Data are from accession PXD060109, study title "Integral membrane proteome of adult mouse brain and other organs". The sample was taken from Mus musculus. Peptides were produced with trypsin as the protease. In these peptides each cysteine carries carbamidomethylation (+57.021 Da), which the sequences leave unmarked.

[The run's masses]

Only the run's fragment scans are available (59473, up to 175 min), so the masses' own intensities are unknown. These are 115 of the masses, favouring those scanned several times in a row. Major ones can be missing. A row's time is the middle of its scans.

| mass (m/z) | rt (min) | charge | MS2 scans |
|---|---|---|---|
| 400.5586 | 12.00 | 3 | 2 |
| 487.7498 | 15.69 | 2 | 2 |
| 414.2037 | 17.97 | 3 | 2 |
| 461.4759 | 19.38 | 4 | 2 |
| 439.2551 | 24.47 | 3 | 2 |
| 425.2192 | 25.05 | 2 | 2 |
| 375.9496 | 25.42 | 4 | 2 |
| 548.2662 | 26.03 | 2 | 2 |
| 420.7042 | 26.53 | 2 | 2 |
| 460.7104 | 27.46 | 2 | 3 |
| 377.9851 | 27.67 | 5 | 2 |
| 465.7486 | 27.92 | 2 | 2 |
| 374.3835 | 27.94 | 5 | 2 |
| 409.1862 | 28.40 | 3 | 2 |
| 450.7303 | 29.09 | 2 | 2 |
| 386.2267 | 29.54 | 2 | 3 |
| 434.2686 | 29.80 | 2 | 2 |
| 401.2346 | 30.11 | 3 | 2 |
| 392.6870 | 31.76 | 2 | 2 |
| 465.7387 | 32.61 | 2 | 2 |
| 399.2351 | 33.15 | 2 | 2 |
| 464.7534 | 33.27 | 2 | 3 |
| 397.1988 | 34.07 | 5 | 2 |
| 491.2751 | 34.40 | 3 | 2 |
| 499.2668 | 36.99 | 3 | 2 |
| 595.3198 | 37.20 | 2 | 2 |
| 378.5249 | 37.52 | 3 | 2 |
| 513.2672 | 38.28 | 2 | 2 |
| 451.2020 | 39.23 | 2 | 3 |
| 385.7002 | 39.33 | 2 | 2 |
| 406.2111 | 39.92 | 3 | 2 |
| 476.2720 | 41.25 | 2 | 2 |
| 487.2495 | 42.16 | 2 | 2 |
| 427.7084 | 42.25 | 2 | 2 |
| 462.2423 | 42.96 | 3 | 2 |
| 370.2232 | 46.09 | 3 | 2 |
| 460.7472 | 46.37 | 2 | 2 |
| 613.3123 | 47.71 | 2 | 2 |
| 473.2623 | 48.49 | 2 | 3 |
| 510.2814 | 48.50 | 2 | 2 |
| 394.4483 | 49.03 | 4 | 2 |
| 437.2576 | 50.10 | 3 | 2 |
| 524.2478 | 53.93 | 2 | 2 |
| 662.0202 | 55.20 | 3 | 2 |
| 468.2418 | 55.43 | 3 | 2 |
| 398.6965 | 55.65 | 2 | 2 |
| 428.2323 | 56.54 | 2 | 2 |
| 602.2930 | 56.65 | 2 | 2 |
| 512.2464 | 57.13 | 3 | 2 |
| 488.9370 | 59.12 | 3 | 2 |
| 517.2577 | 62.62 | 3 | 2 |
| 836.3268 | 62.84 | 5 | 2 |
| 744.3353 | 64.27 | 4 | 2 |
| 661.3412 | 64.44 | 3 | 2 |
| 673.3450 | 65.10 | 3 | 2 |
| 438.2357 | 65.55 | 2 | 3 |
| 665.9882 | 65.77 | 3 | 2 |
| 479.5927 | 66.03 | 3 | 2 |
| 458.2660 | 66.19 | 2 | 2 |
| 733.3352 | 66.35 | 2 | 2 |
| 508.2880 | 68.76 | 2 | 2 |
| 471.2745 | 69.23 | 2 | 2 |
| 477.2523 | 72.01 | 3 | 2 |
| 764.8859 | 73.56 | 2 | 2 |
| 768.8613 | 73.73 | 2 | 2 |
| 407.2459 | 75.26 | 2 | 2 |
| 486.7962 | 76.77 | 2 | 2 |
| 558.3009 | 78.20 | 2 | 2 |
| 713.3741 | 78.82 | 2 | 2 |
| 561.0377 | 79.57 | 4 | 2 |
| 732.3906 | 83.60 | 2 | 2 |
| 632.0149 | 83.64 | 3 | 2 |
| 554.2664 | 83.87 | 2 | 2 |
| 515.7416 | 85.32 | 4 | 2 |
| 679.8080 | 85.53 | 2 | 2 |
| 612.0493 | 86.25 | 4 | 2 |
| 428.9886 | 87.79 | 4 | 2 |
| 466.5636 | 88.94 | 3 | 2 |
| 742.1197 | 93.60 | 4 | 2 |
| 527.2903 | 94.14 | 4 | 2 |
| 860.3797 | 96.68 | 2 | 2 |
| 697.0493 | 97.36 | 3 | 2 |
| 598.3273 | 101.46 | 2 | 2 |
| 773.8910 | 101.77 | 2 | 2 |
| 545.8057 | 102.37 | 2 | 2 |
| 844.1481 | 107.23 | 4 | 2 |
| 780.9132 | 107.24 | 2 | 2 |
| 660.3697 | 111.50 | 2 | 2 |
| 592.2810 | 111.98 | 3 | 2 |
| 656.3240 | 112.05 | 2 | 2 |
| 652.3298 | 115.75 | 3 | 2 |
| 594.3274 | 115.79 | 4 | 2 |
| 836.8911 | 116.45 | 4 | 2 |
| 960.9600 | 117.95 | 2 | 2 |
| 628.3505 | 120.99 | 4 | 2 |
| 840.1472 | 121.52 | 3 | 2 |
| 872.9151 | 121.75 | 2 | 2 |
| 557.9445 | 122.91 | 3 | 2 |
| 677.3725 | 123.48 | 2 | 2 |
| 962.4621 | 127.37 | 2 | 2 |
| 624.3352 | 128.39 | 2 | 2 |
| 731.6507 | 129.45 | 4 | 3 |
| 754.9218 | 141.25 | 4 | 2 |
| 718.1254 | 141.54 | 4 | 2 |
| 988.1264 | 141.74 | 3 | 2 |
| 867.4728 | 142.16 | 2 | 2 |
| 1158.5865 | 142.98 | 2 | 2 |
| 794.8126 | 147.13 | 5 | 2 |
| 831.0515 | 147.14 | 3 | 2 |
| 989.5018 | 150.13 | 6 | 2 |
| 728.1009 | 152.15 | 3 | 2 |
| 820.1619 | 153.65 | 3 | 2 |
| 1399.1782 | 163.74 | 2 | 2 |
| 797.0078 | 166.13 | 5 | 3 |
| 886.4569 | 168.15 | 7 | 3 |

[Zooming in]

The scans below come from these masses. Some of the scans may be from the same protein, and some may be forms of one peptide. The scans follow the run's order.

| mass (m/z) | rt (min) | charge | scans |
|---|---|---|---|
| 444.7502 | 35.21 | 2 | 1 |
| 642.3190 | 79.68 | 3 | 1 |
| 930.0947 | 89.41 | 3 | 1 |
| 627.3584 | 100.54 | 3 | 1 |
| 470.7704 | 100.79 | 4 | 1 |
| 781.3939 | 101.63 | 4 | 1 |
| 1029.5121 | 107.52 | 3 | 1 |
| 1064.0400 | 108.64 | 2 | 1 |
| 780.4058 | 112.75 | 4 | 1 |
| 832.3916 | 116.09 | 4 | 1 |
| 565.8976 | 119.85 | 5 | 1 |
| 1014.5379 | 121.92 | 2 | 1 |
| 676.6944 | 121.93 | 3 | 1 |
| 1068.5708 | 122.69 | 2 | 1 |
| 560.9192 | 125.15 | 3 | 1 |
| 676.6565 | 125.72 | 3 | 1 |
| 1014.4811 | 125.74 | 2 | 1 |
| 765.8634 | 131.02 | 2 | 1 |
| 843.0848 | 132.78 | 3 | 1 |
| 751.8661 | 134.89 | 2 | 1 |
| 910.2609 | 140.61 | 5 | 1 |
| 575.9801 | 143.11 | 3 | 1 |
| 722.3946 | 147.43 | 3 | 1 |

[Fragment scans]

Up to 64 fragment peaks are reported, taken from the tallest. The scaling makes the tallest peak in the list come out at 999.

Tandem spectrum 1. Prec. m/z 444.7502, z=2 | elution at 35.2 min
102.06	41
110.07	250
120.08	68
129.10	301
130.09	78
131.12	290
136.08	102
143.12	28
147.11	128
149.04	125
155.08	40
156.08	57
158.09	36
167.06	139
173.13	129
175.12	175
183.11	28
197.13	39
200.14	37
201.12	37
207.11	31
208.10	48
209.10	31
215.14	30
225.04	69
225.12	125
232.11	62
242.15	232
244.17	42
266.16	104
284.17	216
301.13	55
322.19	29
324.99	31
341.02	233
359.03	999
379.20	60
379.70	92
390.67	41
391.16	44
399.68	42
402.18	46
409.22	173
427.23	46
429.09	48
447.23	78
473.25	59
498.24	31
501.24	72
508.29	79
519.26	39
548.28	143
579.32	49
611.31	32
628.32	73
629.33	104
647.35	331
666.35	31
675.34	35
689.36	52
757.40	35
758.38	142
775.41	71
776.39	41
Peak labels: y1 +K = 147.11, y2 +H = 284.17, y3 +Y = 447.23, y4 +T = 548.28, y5 +V = 647.35, y6 +Q = 775.41, b2 +LQ = 242.15, y1-H2O = 129.10, y1-NH3 = 130.09, y2-H2O = 266.16, y6-H2O = 757.40, y6-NH3 = 758.38, y6-H2O(2+) = 379.20, y6-NH3(2+) = 379.70, b2-NH3 = 225.12, int TYH = 402.18, int VTYH = 501.24, imm. H = 110.07, imm. Y = 136.08
Peptide call: LQVTYHK (prob. 99%)
Further peaks fit a co-eluting peptide: KVAHSDKPGSTSAVSFR (4+), giving y1 = 175.12, y2 = 322.19, y3 = 409.22, y4 = 508.29, y5 = 579.32, y6 = 666.35

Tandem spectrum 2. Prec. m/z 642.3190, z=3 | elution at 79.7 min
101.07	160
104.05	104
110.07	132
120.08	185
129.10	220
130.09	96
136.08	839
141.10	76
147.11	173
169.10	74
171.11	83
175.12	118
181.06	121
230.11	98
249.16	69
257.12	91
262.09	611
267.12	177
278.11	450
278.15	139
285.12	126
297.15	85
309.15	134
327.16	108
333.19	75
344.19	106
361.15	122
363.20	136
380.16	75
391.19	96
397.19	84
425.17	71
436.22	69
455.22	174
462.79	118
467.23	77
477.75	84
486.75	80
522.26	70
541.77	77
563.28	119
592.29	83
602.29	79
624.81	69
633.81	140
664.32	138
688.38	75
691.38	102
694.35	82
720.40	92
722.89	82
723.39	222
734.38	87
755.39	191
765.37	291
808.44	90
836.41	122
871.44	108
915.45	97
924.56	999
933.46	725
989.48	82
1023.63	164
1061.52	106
Peak labels: y1 +R = 175.12, y3 +AS = 333.19, y5 +TE = 563.28, y6 +T = 664.32, y7 +T = 765.37, y8 +A = 836.41, y9 +P = 933.46, y9(2+) = 467.23, y10 +Q = 1061.52, y13(2+) +PTQ = 694.35, b3 +GGY = 278.11, b4 +I = 391.19, y9-H2O = 915.45, y10-H2O(2+) = 522.26, a4 = 363.20, int QPA = 297.15, int PTQ-H2O = 309.15, int PTQ = 327.16, int PTQQ = 455.22, imm. Q = 101.07, imm. F = 120.08, imm. Y = 136.08
Peptide call: GGYIFPTQQPATTTEASR (prob. 99%)

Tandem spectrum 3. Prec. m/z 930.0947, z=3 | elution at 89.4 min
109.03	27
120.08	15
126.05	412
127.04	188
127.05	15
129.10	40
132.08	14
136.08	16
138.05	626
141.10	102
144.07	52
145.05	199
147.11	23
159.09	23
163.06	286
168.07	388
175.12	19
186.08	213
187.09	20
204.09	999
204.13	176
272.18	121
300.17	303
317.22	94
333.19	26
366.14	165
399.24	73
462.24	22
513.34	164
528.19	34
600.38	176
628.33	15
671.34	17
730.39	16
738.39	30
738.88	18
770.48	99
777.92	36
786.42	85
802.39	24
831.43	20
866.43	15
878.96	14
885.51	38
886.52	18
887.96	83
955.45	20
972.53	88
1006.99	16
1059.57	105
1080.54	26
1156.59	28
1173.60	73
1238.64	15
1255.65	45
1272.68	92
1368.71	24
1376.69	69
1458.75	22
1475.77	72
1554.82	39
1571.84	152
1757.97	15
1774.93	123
Peak labels: y1 +K = 147.11, y2 +G = 204.13, y3 +I = 317.22, y5 +PV = 513.34, y6 +S = 600.38, y8 +GI = 770.48, y9 +D = 885.51, y10 +S = 972.53, y11 +S = 1059.57, y12 +N = 1173.60, y13 +V = 1272.68, y14 +W = 1458.75, b2 +IW = 300.17, b3 +V = 399.24, b7 = 802.39, b11 = 1156.59, b12 +V = 1255.65, b13 +I = 1368.71, y1-H2O = 129.10, y13-NH3(2+) = 628.33, b9-NH3 = 955.45, a2 = 272.18, HexNAc fragment = 138.05, HexNAc fragment = 144.07, HexNAc-2H2O = 168.07, HexNAc-H2O = 186.08, HexNAc = 204.09, HexHexNAc = 366.14, Hex2HexNAc = 528.19, Y0(2+) = 786.42, Y1(2+) = 887.96, Y0 = 1571.84, Y1 = 1774.93, imm. W = 159.09
Peptide call: IWVN[+1216.4229]SSDGISPVIGK (prob. 90%)

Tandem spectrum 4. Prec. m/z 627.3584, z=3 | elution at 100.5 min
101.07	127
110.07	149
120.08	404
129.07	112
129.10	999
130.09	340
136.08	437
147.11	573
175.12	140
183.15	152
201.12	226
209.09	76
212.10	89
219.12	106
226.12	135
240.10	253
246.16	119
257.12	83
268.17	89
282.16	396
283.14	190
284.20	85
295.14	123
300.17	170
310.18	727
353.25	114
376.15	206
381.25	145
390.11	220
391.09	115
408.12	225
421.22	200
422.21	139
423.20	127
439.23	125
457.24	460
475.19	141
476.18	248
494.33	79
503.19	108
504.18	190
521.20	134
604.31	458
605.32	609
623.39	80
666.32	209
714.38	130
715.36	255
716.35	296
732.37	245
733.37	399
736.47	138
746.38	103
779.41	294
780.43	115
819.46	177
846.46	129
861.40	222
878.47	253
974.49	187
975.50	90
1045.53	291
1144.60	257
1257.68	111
Peak labels: y1 +R = 175.12, y2 +A = 246.16, y6 = 746.38, y7 +D = 861.40, y8 +L = 974.49, y9 +A = 1045.53, y10 +V = 1144.60, y11 +I = 1257.68, y15(2+) = 819.46, b6 = 623.39, b7 +I = 736.47, y5-H2O(2+) = 300.17, b2-NH3 = 226.12
Peptide call: KNPLGLIVALDENKEAR (prob. 90%)

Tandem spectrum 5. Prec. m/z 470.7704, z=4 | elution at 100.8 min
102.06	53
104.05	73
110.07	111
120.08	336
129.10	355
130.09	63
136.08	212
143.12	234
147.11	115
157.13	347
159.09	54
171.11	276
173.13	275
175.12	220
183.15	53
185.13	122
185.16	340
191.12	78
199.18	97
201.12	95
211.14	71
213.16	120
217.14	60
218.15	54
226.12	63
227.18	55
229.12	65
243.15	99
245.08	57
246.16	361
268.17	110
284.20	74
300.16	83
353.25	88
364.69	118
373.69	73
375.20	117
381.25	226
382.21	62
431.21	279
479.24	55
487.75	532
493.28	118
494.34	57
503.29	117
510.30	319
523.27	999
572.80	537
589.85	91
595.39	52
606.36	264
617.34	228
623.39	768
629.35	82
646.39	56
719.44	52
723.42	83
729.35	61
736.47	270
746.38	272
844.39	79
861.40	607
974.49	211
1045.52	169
The same neutral mass as scan 4, at another charge and at about the same time. Shared peaks include scan 4's b6, b7, y1, y2, y6, y7, y8 and y9.
Peak labels: y1 +R = 175.12, y2 +A = 246.16, y3 +E = 375.20, y4 +K = 503.29, y5 +N = 617.34, y6 +E = 746.38, y6(2+) = 373.69, y7 +D = 861.40, y7(2+) = 431.21, y8 +L = 974.49, y8(2+) = 487.75, y9 +A = 1045.52, y9(2+) = 523.27, y10(2+) +V = 572.80, y10(3+) = 382.21, y11(2+) +I = 629.35, b2 +KN = 243.15, b5 +PLG = 510.30, b6 +L = 623.39, b7 +I = 736.47, y6-NH3 = 729.35, y6-H2O(2+) = 364.69, y7-NH3 = 844.39, y8-NH3(2+) = 479.24, b2-NH3 = 226.12, b5-NH3 = 493.28, b6-NH3 = 606.36, b7-NH3 = 719.44, a6 = 595.39, int LG-CO = 143.12, int AL-CO = 157.13, int LG = 171.11, int PL-CO = 183.15, int AL = 185.13, int IV-CO = 185.16, int LI-CO = 199.18, int LD-CO = 201.12, int PL = 211.14, int IV = 213.16, int LI = 227.18, int LD = 229.12, int DE = 245.08, int PLG = 268.17, int LGL = 284.20, int ALD = 300.16, int PLGL = 381.25, imm. E = 102.06
Peptide call: KNPLGLIVALDENKEAR (prob. 99%)

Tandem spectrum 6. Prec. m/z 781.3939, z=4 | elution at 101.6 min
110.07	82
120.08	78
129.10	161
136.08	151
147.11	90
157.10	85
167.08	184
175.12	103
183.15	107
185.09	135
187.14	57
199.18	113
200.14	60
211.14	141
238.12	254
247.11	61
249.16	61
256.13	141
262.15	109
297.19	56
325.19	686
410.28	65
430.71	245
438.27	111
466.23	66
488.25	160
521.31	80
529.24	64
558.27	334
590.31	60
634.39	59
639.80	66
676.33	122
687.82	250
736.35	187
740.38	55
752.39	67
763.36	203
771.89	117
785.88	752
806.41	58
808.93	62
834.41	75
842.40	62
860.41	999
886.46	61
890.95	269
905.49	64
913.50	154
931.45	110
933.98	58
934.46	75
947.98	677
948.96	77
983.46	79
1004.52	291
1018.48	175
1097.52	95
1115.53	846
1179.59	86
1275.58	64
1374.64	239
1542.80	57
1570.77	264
Peak labels: y1 +R = 175.12, y2 +S = 262.15, y4 +PE = 488.25, y6 +ST = 676.33, y7 +S = 763.36, y8 +P = 860.41, y8(2+) = 430.71, y9 +A = 931.45, y9(2+) = 466.23, y10 +S = 1018.48, y11 +P = 1115.53, y11(2+) = 558.27, b10 = 1275.58, b11 +V = 1374.64, b11(2+) = 687.82, b12(2+) +P = 736.35, b13 +V = 1570.77, b13(2+) = 785.88, b14(2+) +P = 834.41, b15(2+) +L = 890.95, b16(2+) +N = 947.98, b17(2+) +I = 1004.52, y8-H2O = 842.40, y11-H2O = 1097.52, a2 = 249.16, int PS-CO = 157.10, int PS-H2O = 167.08, int PL-CO = 183.15, int PS = 185.09, int PL = 211.14, int PSA-H2O = 238.12, int PSA = 256.13, int PLN = 325.19, int PLNI = 438.27, int PVPLN = 521.31, int PVPLNI = 634.39, imm. H = 110.07, imm. Y = 136.08
Peptide call: IYDPNHSRYEVPVPLNIPSAPSSTPESR (prob. 99%)

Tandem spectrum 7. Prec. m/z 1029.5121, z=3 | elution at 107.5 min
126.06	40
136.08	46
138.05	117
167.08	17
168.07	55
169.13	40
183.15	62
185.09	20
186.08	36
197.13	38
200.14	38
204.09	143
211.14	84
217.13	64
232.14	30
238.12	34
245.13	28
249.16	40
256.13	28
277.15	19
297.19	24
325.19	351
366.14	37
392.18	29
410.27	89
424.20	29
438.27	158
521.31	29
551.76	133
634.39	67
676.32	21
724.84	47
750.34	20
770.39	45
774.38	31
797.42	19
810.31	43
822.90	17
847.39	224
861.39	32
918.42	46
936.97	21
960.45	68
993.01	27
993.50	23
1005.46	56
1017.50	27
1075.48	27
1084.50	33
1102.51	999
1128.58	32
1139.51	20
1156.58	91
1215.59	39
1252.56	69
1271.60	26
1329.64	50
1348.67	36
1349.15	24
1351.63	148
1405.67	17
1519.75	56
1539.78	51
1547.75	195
Peak labels: y2 +GR = 232.14, y4(2+) +NE = 238.12, y7 +SST = 750.34, y8 +P = 847.39, y8(2+) = 424.20, y9 +A = 918.42, y10 +S = 1005.46, y11 +P = 1102.51, y11(2+) = 551.76, y12 +I = 1215.59, y13 +N = 1329.64, y15 +PL = 1539.78, y15(2+) = 770.39, y26(2+) = 1405.67, b2 +IY = 277.15, b3 +D = 392.18, b8 = 960.45, b10 +YE = 1252.56, b11 +V = 1351.63, b11(2+) = 676.32, b12(2+) +P = 724.84, b13 +V = 1547.75, b13(2+) = 774.38, b14(2+) +P = 822.90, b17(2+) +LNI = 993.01, y11-H2O = 1084.50, a2 = 249.16, a13 = 1519.75, int PS-H2O = 167.08, int VP-CO = 169.13, int PL-CO = 183.15, int PS = 185.09, int VP = 197.13, int PL = 211.14, int PLN = 325.19, int PLNI = 438.27, int PVPLN = 521.31, int PVPLNI = 634.39, imm. Y = 136.08
Peptide call: IYDPNNSRYEVPVPLNIPSAPSSTNEGR (prob. 99%)

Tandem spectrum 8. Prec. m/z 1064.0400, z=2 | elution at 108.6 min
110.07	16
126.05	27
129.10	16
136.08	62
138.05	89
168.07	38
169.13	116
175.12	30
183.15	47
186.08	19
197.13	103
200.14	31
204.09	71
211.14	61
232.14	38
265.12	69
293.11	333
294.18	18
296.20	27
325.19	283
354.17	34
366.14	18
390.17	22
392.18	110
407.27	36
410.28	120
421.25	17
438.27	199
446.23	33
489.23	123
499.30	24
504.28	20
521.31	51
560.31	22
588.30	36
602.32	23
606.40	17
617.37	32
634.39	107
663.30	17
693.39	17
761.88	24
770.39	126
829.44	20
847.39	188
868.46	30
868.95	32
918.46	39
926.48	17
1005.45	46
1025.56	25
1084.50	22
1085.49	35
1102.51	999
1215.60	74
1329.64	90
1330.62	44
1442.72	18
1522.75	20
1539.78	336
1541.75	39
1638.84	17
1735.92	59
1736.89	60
Against scan 7, the neutral mass is about 959.45 Da lighter. Recurring here: scan 7's y2, y8, y10, y11, y12, y13, y15 and y15(2+). Moved by the same mass: that scan's b10 to 293.11 (b2 here), b11 to 392.18 (b3 here), b13 to 588.30 (b5 here).
Peak labels: y1 +R = 175.12, y2 +G = 232.14, y6 = 663.30, y8 +PS = 847.39, y10 +SA = 1005.45, y11 +P = 1102.51, y12 +I = 1215.60, y13 +N = 1329.64, y14 +L = 1442.72, y15 +P = 1539.78, y15(2+) = 770.39, y16 +V = 1638.84, y17(2+) +P = 868.46, b2 +YE = 293.11, b3 +V = 392.18, b4 +P = 489.23, b5 +V = 588.30, b9 = 1025.56, y11-H2O = 1084.50, y11-NH3 = 1085.49, y15-NH3 = 1522.75, y15-NH3(2+) = 761.88, a2 = 265.12, a5 = 560.31, int VP-CO = 169.13, int PL-CO = 183.15, int VP = 197.13, int PL = 211.14, int PVP = 294.18, int VPV = 296.20, int PLN = 325.19, int PVPL = 407.27, int PLNI = 438.27, int PVPLN = 521.31, int PVPLNI = 634.39, imm. Y = 136.08
Peptide call: YEVPVPLNIPSAPSSTNEGR (prob. 99%)

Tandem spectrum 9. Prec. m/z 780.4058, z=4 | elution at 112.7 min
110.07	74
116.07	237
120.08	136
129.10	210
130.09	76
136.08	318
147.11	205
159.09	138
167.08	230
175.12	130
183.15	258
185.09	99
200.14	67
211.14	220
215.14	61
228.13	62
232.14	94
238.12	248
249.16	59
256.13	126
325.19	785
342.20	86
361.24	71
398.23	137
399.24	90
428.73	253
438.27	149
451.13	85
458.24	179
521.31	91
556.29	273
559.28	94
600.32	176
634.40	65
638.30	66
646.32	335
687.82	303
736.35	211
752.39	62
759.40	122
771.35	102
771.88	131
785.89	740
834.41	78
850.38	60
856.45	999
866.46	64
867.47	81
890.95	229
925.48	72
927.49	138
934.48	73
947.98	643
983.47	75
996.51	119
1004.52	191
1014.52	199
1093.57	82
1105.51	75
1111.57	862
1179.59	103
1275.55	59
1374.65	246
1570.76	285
Peak labels: y1 +R = 175.12, y2 +G = 232.14, y4 +PE = 458.24, y5 +T = 559.28, y6 +S = 646.32, y7 +L = 759.40, y8 +P = 856.45, y8(2+) = 428.73, y9 +A = 927.49, y10 +S = 1014.52, y11 +P = 1111.57, y11(2+) = 556.29, b8 = 983.47, b10(2+) +YE = 638.30, b11 +V = 1374.65, b11(2+) = 687.82, b12(2+) +P = 736.35, b13 +V = 1570.76, b13(2+) = 785.89, b14(2+) +P = 834.41, b15(2+) +L = 890.95, b16(2+) +N = 947.98, b17(2+) +I = 1004.52, y10-H2O = 996.51, y11-H2O = 1093.57, a2 = 249.16, int PS-H2O = 167.08, int PL-CO = 183.15, int PS = 185.09, int LN-CO = 200.14, int PL = 211.14, int LN = 228.13, int PSA-H2O = 238.12, int PSA = 256.13, int PLN = 325.19, int PLNI = 438.27, int PVPLN = 521.31, imm. H = 110.07, imm. Y = 136.08
Peptide call: IYDPNHSRYEVPVPLNIPSAPLSTPEGR (prob. 99%)

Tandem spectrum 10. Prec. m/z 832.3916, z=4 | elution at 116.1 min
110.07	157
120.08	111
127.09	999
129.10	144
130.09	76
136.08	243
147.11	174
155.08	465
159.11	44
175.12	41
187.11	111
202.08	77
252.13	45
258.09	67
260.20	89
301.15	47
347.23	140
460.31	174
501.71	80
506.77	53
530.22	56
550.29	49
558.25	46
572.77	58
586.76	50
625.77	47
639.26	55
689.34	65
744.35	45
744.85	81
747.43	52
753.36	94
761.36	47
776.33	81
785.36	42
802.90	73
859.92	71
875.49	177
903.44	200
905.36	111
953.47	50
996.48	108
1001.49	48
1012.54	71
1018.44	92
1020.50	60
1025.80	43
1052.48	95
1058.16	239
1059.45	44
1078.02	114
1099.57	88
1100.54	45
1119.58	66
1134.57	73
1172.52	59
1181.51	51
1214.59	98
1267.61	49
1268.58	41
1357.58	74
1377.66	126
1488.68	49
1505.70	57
Peak labels: y1 +K = 147.11, y2 +L = 260.20, y3 +S = 347.23, y4 +I = 460.31, y7 +TAD = 747.43, y9 +GA = 875.49, y10 +H = 1012.54, y10(2+) = 506.77, y11 +S = 1099.57, y11(2+) = 550.29, y12 +D = 1214.59, y13 +Y = 1377.66, y13(2+) = 689.34, y14(2+) +Q = 753.36, y15(2+) +V = 802.90, y16(2+) +N = 859.92, y17(2+) +S = 903.44, y19(2+) +SV = 996.48, y20(2+) +Y = 1078.02, y21(2+) +L = 1134.57, y23(2+) +HE = 1267.61, y27(3+) = 1025.80, y28(3+) +P = 1058.16, b2 +GP = 155.08, b3 +P = 252.13, b9(2+) = 530.22, b10 +L = 1172.52, b10(2+) = 586.76, y1-H2O = 129.10, y1-NH3 = 130.09, y14-NH3 = 1488.68, y14-H2O(2+) = 744.35, y14-NH3(2+) = 744.85, a2 = 127.09, int SV-CO = 159.11, int SV = 187.11, int SN = 202.08, int PC = 258.09, int VSN = 301.15, int PCYFA = 639.26, imm. H = 110.07, imm. F = 120.08, imm. Y = 136.08
Peptide call: GPPCYFAHELYSVSNVQYDSHGATADISLK (prob. 99%)

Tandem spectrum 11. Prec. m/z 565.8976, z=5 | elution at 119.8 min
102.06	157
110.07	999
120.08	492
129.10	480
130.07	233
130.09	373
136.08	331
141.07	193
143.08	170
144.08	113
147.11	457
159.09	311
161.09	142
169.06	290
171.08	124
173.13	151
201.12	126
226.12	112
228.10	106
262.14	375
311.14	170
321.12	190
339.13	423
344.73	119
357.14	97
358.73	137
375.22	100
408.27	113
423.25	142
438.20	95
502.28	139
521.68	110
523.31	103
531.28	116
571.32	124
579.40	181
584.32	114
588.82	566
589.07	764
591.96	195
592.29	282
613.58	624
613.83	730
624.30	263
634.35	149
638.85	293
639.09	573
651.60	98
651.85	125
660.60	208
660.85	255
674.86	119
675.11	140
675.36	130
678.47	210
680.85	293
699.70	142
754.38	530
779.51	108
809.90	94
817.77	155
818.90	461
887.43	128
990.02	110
Peak labels: y1 +K = 147.11, y2 +D = 262.14, y3 +I = 375.22, y5 +WN = 675.36, y8(2+) +RET = 531.28, y10(2+) +AD = 624.30, y11(2+) +L = 680.85, y12(2+) +F = 754.38, y13(2+) +E = 818.90, y14(2+) +H = 887.43, y14(3+) = 591.96, y17(3+) +PLL = 699.70, y20(3+) +VVR = 817.77, y1-H2O = 129.10, y1-NH3 = 130.09, y13-H2O(2+) = 809.90, b2-H2O = 169.06, b4-H2O = 357.14, a1 = 102.06, imm. H = 110.07, imm. F = 120.08, imm. W = 159.09, y14(3+) isotope = 592.29
Peptide call: EGSTVVRPLLHEFLADRETWNIDK (prob. 99%)

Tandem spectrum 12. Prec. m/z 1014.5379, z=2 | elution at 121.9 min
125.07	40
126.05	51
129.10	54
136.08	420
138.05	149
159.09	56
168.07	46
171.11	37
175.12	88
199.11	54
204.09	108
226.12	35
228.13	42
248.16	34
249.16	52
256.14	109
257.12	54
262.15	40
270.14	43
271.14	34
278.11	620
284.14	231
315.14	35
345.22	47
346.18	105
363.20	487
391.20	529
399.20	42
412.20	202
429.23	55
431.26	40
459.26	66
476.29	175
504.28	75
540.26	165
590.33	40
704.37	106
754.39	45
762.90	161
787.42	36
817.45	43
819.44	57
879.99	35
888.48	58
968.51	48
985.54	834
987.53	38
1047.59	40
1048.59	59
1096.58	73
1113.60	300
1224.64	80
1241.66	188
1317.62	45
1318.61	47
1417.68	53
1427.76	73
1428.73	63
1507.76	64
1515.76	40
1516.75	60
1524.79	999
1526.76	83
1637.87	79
Peak labels: y1 +R = 175.12, y2 +S = 262.15, y5 +TNL = 590.33, y6 +N = 704.37, y7 +L = 817.45, y8 +A = 888.48, y9 +P = 985.54, y10 +Q = 1113.60, y11 +Q = 1241.66, y13 +PW = 1524.79, y13(2+) = 762.90, y14 +L = 1637.87, y14(2+) = 819.44, b3 +GGY = 278.11, b4 +I = 391.20, b5 +L = 504.28, y9-NH3 = 968.51, y10-NH3 = 1096.58, y11-NH3 = 1224.64, y13-NH3 = 1507.76, y13-NH3(2+) = 754.39, a4 = 363.20, a5 = 476.29, int QP = 226.12, int LN = 228.13, int PW-CO = 256.14, int QQ = 257.12, int PW = 284.14, int WQ = 315.14, int PWQ = 412.20, int PWQQ = 540.26, imm. Y = 136.08, imm. W = 159.09
Peptide call: GGYILPWQQPALNTNLSR (prob. 98%)

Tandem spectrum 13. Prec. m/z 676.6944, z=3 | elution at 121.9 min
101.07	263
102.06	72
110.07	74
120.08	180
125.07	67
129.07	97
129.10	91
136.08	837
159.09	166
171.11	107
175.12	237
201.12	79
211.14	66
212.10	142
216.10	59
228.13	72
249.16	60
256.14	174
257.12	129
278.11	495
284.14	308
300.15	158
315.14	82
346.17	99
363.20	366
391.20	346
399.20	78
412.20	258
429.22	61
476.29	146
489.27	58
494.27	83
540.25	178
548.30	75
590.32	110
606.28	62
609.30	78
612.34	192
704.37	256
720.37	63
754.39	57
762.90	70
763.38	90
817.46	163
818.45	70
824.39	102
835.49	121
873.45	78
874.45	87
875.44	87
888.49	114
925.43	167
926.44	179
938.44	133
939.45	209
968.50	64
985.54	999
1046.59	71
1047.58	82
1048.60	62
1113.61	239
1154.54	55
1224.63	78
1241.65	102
The same neutral mass as scan 12, at another charge and at about the same time. Shared peaks include that scan's y5, y6, y7, y8, y9, y10, y11 and y13(2+).
Peak labels: y1 +R = 175.12, y4 +NLS = 489.27, y5 +T = 590.32, y6 +N = 704.37, y7 +L = 817.46, y8 +A = 888.49, y9 +P = 985.54, y10 +Q = 1113.61, y11 +Q = 1241.65, y13(2+) +PW = 762.90, b3 +GGY = 278.11, b4 +I = 391.20, y9-NH3 = 968.50, y10-H2O(2+) = 548.30, y11-NH3 = 1224.63, y13-NH3(2+) = 754.39, a4 = 363.20, int LS = 201.12, int LP = 211.14, int NT = 216.10, int LN = 228.13, int PW-CO = 256.14, int QQ = 257.12, int PW = 284.14, int WQ = 315.14, int PWQ = 412.20, int PWQQ = 540.25, imm. Q = 101.07, imm. Y = 136.08, imm. W = 159.09
Peptide call: GGYILPWQQPALNTNLSR (prob. 99%)

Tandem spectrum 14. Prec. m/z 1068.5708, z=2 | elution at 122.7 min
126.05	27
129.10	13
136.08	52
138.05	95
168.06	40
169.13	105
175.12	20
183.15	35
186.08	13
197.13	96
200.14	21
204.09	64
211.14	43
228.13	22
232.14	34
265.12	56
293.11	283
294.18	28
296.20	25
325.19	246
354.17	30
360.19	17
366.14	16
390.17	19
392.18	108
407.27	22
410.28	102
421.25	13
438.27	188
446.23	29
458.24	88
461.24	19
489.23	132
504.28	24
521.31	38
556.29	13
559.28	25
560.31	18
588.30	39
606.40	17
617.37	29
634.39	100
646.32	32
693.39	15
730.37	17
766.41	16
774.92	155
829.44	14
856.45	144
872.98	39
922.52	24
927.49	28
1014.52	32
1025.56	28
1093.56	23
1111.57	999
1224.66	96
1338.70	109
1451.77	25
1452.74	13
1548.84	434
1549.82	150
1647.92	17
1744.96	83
Against scan 9, this peptide measures about 982.47 Da lighter. Recurring here: scan 9's y4, y5, y6, y8, y9, y10, y11 and y11(2+). Moved by the same mass: scan 9's b11 to 392.18 (b3 here), b13 to 588.30 (b5 here).
Peak labels: y1 +R = 175.12, y2 +G = 232.14, y4 +PE = 458.24, y5 +T = 559.28, y6 +S = 646.32, y8 +PL = 856.45, y9 +A = 927.49, y10 +S = 1014.52, y11 +P = 1111.57, y11(2+) = 556.29, y12 +I = 1224.66, y13 +N = 1338.70, y14 +L = 1451.77, y15 +P = 1548.84, y15(2+) = 774.92, y16 +V = 1647.92, y17 +P = 1744.96, y17(2+) = 872.98, y18(2+) +V = 922.52, b2 +YE = 293.11, b3 +V = 392.18, b4 +P = 489.23, b5 +V = 588.30, b9 = 1025.56, y11-H2O = 1093.56, y15-NH3(2+) = 766.41, a2 = 265.12, a4 = 461.24, a5 = 560.31, int VP-CO = 169.13, int PL-CO = 183.15, int VP = 197.13, int LN-CO = 200.14, int PL = 211.14, int LN = 228.13, int PVP = 294.18, int VPV = 296.20, int PLN = 325.19, int PVPL = 407.27, int PLNI = 438.27, int PVPLNI = 634.39, imm. Y = 136.08
Peptide call: YEVPVPLNIPSAPLSTPEGR (prob. 99%)

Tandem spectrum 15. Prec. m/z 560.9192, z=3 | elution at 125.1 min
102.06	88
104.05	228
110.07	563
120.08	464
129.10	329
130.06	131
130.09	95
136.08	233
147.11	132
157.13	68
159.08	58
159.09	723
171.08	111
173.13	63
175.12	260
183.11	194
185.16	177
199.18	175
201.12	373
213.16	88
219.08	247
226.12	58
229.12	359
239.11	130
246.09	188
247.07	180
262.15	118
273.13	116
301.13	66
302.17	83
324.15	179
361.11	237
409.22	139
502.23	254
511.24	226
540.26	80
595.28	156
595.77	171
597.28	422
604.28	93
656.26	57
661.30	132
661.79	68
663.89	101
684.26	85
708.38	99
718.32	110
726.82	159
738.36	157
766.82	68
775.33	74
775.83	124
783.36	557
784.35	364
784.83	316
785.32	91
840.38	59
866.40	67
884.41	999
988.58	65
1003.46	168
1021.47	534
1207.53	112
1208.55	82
Peak labels: y1 +R = 175.12, y2 +S = 262.15, y3 +F = 409.22, y4 +M = 540.26, y5 +G = 597.28, y6 +W = 783.36, y7 +T = 884.41, y8 +H = 1021.47, y8(2+) = 511.24, y9(2+) +W = 604.28, y10(2+) +N = 661.30, y11(2+) +M = 726.82, b2 +ID = 229.12, y7-H2O = 866.40, y8-H2O = 1003.46, y8-H2O(2+) = 502.23, y9-NH3(2+) = 595.77, y12-H2O(2+) = 775.33, y12-NH3(2+) = 775.83, a2 = 201.12, int DM-CO = 219.08, int HT = 239.11, int MN = 246.09, int DM = 247.07, int NW-CO = 273.13, int NW = 301.13, int WH = 324.15, imm. M = 104.05, imm. H = 110.07, imm. F = 120.08, imm. W = 159.09
Peptide call: IDMNWHTWGMFSR (prob. 99%)

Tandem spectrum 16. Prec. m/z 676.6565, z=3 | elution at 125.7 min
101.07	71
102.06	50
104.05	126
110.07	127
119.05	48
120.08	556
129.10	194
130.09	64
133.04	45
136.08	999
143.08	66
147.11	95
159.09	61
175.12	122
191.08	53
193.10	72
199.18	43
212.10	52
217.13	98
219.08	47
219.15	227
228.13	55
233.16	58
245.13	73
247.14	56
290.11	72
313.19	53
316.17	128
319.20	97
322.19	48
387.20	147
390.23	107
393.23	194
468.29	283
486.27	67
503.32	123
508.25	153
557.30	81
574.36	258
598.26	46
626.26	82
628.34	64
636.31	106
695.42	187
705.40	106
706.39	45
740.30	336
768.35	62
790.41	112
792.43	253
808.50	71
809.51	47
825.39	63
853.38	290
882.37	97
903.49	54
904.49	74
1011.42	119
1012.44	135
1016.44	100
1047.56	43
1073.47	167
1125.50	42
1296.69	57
Peak labels: y1 +K = 147.11, y3 +TA = 319.20, y4 +A = 390.23, y5 +I = 503.32, y6 +A = 574.36, y7 +M = 705.40, y8 +S = 792.43, b5 = 626.26, b6 +N = 740.30, b7 +L = 853.38, b8 +Y = 1016.44, b9 +G = 1073.47, y1-H2O = 129.10, y1-NH3 = 130.09, a5 = 598.26, a7 = 825.39, int SM-CO = 191.08, int SM = 219.08, int NL = 228.13, int SMA = 290.11, int MAI = 316.17, imm. Q = 101.07, imm. M = 104.05, imm. H = 110.07, imm. Y = 136.08
Peptide call: [-17.0265]-QYDVHNLYGYSMAIATAK (prob. 99%)

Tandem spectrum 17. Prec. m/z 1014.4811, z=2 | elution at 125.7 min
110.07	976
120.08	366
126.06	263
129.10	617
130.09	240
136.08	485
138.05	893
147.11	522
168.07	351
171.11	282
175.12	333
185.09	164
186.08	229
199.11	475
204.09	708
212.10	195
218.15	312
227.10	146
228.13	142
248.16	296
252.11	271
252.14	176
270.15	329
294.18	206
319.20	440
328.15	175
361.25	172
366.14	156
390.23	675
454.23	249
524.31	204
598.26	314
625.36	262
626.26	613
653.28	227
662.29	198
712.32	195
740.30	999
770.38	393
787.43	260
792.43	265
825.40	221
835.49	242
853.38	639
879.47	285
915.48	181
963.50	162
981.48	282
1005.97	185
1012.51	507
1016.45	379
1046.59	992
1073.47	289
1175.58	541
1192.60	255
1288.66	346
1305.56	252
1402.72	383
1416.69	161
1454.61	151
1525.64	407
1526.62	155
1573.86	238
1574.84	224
The same neutral mass as scan 16, at another charge and at about the same time. Recurring here: scan 16's b6, b7, b8, b9, y1, y3, y4 and y8.
Peak labels: y1 +K = 147.11, y2 +A = 218.15, y3 +T = 319.20, y4 +A = 390.23, y8 = 792.43, y10 +GY = 1012.51, y11 +Y = 1175.58, y12 +L = 1288.66, y14(2+) +HN = 770.38, b5 = 626.26, b6 +N = 740.30, b7 +L = 853.38, b8 +Y = 1016.45, b9 +G = 1073.47, b11(2+) +YS = 662.29, b12 +M = 1454.61, b13 +A = 1525.64, y1-H2O = 129.10, y1-NH3 = 130.09, b11-H2O = 1305.56, b11-H2O(2+) = 653.28, a5 = 598.26, parent-NH3(2+) = 1005.97, int NL = 228.13, int HN = 252.11, imm. H = 110.07, imm. Y = 136.08
Peptide call: [-17.0265]-QYDVHNLYGYSMAIATAK (prob. 99%)

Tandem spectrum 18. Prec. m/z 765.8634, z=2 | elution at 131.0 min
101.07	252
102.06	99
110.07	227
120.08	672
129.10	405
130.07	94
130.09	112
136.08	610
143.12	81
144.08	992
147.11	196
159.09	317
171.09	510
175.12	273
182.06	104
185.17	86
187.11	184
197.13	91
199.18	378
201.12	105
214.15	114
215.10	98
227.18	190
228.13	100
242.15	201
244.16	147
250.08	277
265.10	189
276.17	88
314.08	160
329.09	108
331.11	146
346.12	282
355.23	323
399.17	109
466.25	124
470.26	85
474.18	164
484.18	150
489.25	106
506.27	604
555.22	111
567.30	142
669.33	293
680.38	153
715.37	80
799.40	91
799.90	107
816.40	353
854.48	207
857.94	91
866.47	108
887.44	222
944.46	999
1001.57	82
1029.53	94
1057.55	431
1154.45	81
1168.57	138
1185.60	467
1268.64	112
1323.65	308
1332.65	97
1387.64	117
Peak labels: y1 +R = 175.12, y4 +PFS = 506.27, y5 +Y = 669.33, y6 +F = 816.40, y7 +A = 887.44, y8 +G = 944.46, y9 +L = 1057.55, y10 +Q = 1185.60, b2 +[+27.9949]-WM = 346.12, b3 +Q = 474.18, y4-NH3 = 489.25, y10-NH3 = 1168.57, int QL-CO = 214.15, int QL = 242.15, imm. Q = 101.07, imm. F = 120.08, imm. Y = 136.08, imm. W = 159.09
Peptide call: [+27.9949]-WMQLGAFYPFSR (prob. 85%) / something else (prob. 15%)

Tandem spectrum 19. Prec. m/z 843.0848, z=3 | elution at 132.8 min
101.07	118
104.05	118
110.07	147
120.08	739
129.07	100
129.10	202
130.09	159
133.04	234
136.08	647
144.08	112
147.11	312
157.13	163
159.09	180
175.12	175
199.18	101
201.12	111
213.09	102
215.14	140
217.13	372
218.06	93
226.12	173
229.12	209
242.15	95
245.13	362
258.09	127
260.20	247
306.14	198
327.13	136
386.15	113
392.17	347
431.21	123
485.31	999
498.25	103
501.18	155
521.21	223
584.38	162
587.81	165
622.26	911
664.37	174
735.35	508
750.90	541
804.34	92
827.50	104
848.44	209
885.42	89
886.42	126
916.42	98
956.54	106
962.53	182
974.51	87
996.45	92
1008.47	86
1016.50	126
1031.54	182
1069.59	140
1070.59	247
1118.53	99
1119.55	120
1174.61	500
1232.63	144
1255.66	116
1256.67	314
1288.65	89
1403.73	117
Peak labels: y1 +K = 147.11, y2 +I = 260.20, y5 +FQE = 664.37, y8 +NLA = 962.53, y10 +PD = 1174.61, y10(2+) = 587.81, y11 +N = 1288.65, b2 +LD = 229.12, y1-H2O = 129.10, y1-NH3 = 130.09, b5-H2O = 498.25, a2 = 201.12, int NPD = 327.13, imm. Q = 101.07, imm. M = 104.05, imm. F = 120.08, imm. Y = 136.08
Peptide call: LDVSTLQSTYMNPDNLAFQEIK (prob. 90%)
Further peaks fit a co-eluting peptide: AGLPCQDLEFVQFHPTGIYGAGCLITEGCR (4+), giving b2 = 129.07, y1 = 175.12, b3 = 242.15, y3 = 392.17, y4 = 521.21, y5 = 622.26, y6 = 735.35

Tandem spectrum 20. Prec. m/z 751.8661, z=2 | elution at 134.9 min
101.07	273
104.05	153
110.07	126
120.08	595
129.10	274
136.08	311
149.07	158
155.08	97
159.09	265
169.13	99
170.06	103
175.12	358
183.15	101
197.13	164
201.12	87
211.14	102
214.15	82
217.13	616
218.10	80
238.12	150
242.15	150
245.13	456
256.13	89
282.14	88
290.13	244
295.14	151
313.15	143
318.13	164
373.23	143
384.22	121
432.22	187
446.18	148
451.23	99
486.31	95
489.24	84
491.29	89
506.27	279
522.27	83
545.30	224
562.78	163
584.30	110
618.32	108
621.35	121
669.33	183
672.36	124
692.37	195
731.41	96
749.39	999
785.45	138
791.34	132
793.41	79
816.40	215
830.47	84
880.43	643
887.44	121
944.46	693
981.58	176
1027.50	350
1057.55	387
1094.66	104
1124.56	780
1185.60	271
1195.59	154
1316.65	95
Compared with scan 18, this peptide measures about 27.99 Da lighter. Shared peaks include scan 18's y1, y4, y5, y6, y7, y8, y9 and y10. Moved by the same mass: that scan's b2 to 318.13, b3 to 446.18.
Peak labels: y1 +R = 175.12, y4 +PFS = 506.27, y5 +Y = 669.33, y6 +F = 816.40, y7 +A = 887.44, y8 +G = 944.46, y9 +L = 1057.55, y10 +Q = 1185.60, y11 +M = 1316.65, b2 +WM = 318.13, b3 +Q = 446.18, y4-NH3 = 489.24, y10-H2O(2+) = 584.30, a2 = 290.13, int LGA = 242.15, imm. Q = 101.07, imm. M = 104.05, imm. F = 120.08, imm. Y = 136.08, imm. W = 159.09
Peptide call: WMQLGAFYPFSR (prob. 99%)

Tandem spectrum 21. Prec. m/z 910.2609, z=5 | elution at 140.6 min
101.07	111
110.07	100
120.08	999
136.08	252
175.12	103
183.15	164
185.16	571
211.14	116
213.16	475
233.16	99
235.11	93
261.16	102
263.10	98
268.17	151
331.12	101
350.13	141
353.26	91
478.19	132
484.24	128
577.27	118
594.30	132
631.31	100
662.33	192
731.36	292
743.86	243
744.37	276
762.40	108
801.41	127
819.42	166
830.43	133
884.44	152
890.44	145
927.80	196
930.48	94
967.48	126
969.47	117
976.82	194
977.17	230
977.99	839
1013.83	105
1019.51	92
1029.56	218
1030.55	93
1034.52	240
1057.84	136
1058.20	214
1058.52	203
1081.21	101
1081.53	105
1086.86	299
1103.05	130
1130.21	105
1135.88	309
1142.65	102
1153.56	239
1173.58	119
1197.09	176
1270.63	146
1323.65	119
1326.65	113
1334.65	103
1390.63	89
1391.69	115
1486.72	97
Peak labels: y1 +R = 175.12, y4 +QQY = 594.30, y5 +H = 731.36, y6 +V = 830.43, y7 +H = 967.48, y7(2+) = 484.24, y9 +GE = 1153.56, y9(2+) = 577.27, y11 +GL = 1323.65, y11(2+) = 662.33, y12 +Y = 1486.72, y12(2+) = 743.86, y17(2+) = 977.99, y18(2+) +L = 1034.52, y19(2+) +H = 1103.05, y21(2+) +ST = 1197.09, y22(2+) +F = 1270.63, y23(2+) +Q = 1334.65, y24(3+) +L = 927.80, y25(3+) +F = 976.82, y26(3+) +Q = 1019.51, y27(3+) +D = 1057.84, y28(3+) +S = 1086.86, y29(3+) +F = 1135.88, y30(3+) +L = 1173.58, y39(5+) = 890.44, b2 +VL = 213.16, b7 = 762.40, b8 +G = 819.42, b10 +PL = 1029.56, b11 +L = 1142.65, y17-NH3(2+) = 969.47, b6-H2O = 631.31, b8-H2O = 801.41, a2 = 185.16, int PL-CO = 183.15, int PL = 211.14, int LF-CO = 233.16, int FS = 235.11, int LF = 261.16, int FD = 263.10, int IGP = 268.17, int SDQ = 331.12, int FDS = 350.13, int FSDQ = 478.19, imm. Q = 101.07, imm. H = 110.07, imm. F = 120.08, imm. Y = 136.08
Peptide call: VLFDSSIGPLLFSDQFLQFSTHLPSANVYGLGEHVHQQYR (prob. 99%)

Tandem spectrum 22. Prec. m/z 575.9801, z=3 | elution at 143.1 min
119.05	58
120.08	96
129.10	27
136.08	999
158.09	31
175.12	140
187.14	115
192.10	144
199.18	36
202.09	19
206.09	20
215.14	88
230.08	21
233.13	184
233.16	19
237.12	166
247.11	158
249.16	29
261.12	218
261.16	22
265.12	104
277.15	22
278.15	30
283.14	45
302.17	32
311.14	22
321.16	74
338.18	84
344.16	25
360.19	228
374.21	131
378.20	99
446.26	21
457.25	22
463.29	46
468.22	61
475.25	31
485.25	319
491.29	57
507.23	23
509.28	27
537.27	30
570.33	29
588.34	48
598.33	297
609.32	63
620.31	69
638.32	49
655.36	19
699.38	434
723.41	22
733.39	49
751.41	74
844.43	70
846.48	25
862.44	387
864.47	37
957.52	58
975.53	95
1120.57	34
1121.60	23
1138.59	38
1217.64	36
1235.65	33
Peak labels: y1 +R = 175.12, y2 +Y = 338.18, y3 +F = 485.25, y4 +L = 598.33, y5 +T = 699.38, y6 +Y = 862.44, y7 +L = 975.53, y8 +Y = 1138.59, y9 +P = 1235.65, b2 +YT = 265.12, b3 +L = 378.20, b4 +L = 491.29, b5 +P = 588.34, b6 +Y = 751.41, y1-NH3 = 158.09, y2-NH3 = 321.16, y3-NH3 = 468.22, y6-H2O = 844.43, y7-H2O = 957.52, y8-H2O = 1120.57, y9-H2O = 1217.64, y9-H2O(2+) = 609.32, b2-H2O = 247.11, b3-H2O = 360.19, b5-H2O = 570.33, b6-H2O = 733.39, b7-H2O = 846.48, a2 = 237.12, a4 = 463.29, a6 = 723.41, int TL-CO = 187.14, int TL = 215.14, int PY-CO = 233.13, int YL-CO = 249.16, int PY = 261.12, int YL = 277.15, int FY-CO = 283.14, int FY = 311.14, int LPY = 374.21, int PYLY = 537.27, int PYLYT = 638.32, imm. F = 120.08, imm. Y = 136.08
Peptide call: YTLLPYLYTLFYR (prob. 99%)

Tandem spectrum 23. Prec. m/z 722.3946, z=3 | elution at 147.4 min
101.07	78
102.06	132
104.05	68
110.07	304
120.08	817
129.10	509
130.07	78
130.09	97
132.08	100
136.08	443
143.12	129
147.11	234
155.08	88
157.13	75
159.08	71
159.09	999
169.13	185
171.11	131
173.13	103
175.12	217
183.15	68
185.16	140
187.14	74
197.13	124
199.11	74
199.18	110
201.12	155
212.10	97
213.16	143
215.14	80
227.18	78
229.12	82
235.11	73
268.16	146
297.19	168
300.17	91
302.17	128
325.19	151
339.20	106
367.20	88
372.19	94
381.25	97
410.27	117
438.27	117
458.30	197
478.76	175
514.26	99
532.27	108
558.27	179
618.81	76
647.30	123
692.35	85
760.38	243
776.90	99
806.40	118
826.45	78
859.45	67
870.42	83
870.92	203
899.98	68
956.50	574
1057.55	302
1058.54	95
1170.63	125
Peak labels: y1 +K = 147.11, y5 = 532.27, y6 +D = 647.30, y7 +L = 760.38, y8 +V = 859.45, y9 +P = 956.50, y9(2+) = 478.76, y10 +T = 1057.55, y11 +I = 1170.63, b3 +[-17.0265]-QFL = 372.19, b4 +W = 558.27, y1-H2O = 129.10, y1-NH3 = 130.09, y5-H2O = 514.26, int GL-CO = 143.12, int GP = 155.08, int PV-CO = 169.13, int GL = 171.11, int VL-CO = 185.16, int IT-CO = 187.14, int PV = 197.13, int TP = 199.11, int LL-CO = 199.18, int LD-CO = 201.12, int GPG = 212.10, int VL = 213.16, int IT = 215.14, int LL = 227.18, int LD = 229.12, int PGL = 268.16, int LW = 300.17, int GPGL = 325.19, int PGLL = 381.25, imm. Q = 101.07, imm. E = 102.06, imm. F = 120.08, imm. W = 159.09
Peptide call: [-17.0265]-QFLWGPGLLITPVLDQGAEK (prob. 99%)

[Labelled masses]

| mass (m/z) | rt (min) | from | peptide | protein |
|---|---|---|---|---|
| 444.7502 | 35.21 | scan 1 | LQVTYHK | Mgam |
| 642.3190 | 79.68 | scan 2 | GGYIFPTQQPATTTEASR | Mgam |
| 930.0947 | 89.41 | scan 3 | IWVN[+1216.4229]SSDGISPVIGK | Mgam |
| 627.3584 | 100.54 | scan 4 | KNPLGLIVALDENKEAR | Mgam |
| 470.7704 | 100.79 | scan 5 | KNPLGLIVALDENKEAR | Mgam |
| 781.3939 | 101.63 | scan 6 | IYDPNHSRYEVPVPLNIPSAPSSTPESR | Mgam |
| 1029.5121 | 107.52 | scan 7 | IYDPNNSRYEVPVPLNIPSAPSSTNEGR | Mgam |
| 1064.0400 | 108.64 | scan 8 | YEVPVPLNIPSAPSSTNEGR | Mgam |
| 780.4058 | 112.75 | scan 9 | IYDPNHSRYEVPVPLNIPSAPLSTPEGR | Mgam |
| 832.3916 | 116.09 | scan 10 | GPPCYFAHELYSVSNVQYDSHGATADISLK | Mgam |
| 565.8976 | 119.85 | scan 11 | EGSTVVRPLLHEFLADRETWNIDK | Mgam |
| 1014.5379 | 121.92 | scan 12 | GGYILPWQQPALNTNLSR | Mgam |
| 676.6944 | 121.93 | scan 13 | GGYILPWQQPALNTNLSR | Mgam |
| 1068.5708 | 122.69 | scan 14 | YEVPVPLNIPSAPLSTPEGR | Mgam |
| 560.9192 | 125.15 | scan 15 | IDMNWHTWGMFSR | Mgam |
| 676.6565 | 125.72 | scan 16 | [-17.0265]-QYDVHNLYGYSMAIATAK | Mgam |
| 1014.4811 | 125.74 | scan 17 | [-17.0265]-QYDVHNLYGYSMAIATAK | Mgam |
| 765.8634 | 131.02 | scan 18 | [+27.9949]-WMQLGAFYPFSR | Mgam |
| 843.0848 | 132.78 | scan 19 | LDVSTLQSTYMNPDNLAFQEIK | Mgam |
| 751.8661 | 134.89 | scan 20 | WMQLGAFYPFSR | Mgam |
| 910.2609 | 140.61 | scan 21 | VLFDSSIGPLLFSDQFLQFSTHLPSANVYGLGEHVHQQYR | Mgam |
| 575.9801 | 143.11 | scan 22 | YTLLPYLYTLFYR | Mgam |
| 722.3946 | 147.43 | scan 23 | [-17.0265]-QFLWGPGLLITPVLDQGAEK | Mgam |

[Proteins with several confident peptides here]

- Scans 1, 2, 3, 4, 5, 6, 7, 8, 9, 10, 11, 12, 13, 14, 15, 16, 17, 18, 19, 20, 21, 22 and 23: 19 peptides of Sucrase-isomaltase, intestinal (Mgam, A0A571BF69). These scans cover residues 210-249, 450-464, 553-570, 647-658, 691-703, 731-750, 791-825, 967-996, 1014-1020, 1028-1055, 1118-1130, 1603-1626, 1686-1703, 1923-1950, 2645-2666 and 2817-2844 of its 3616 residues.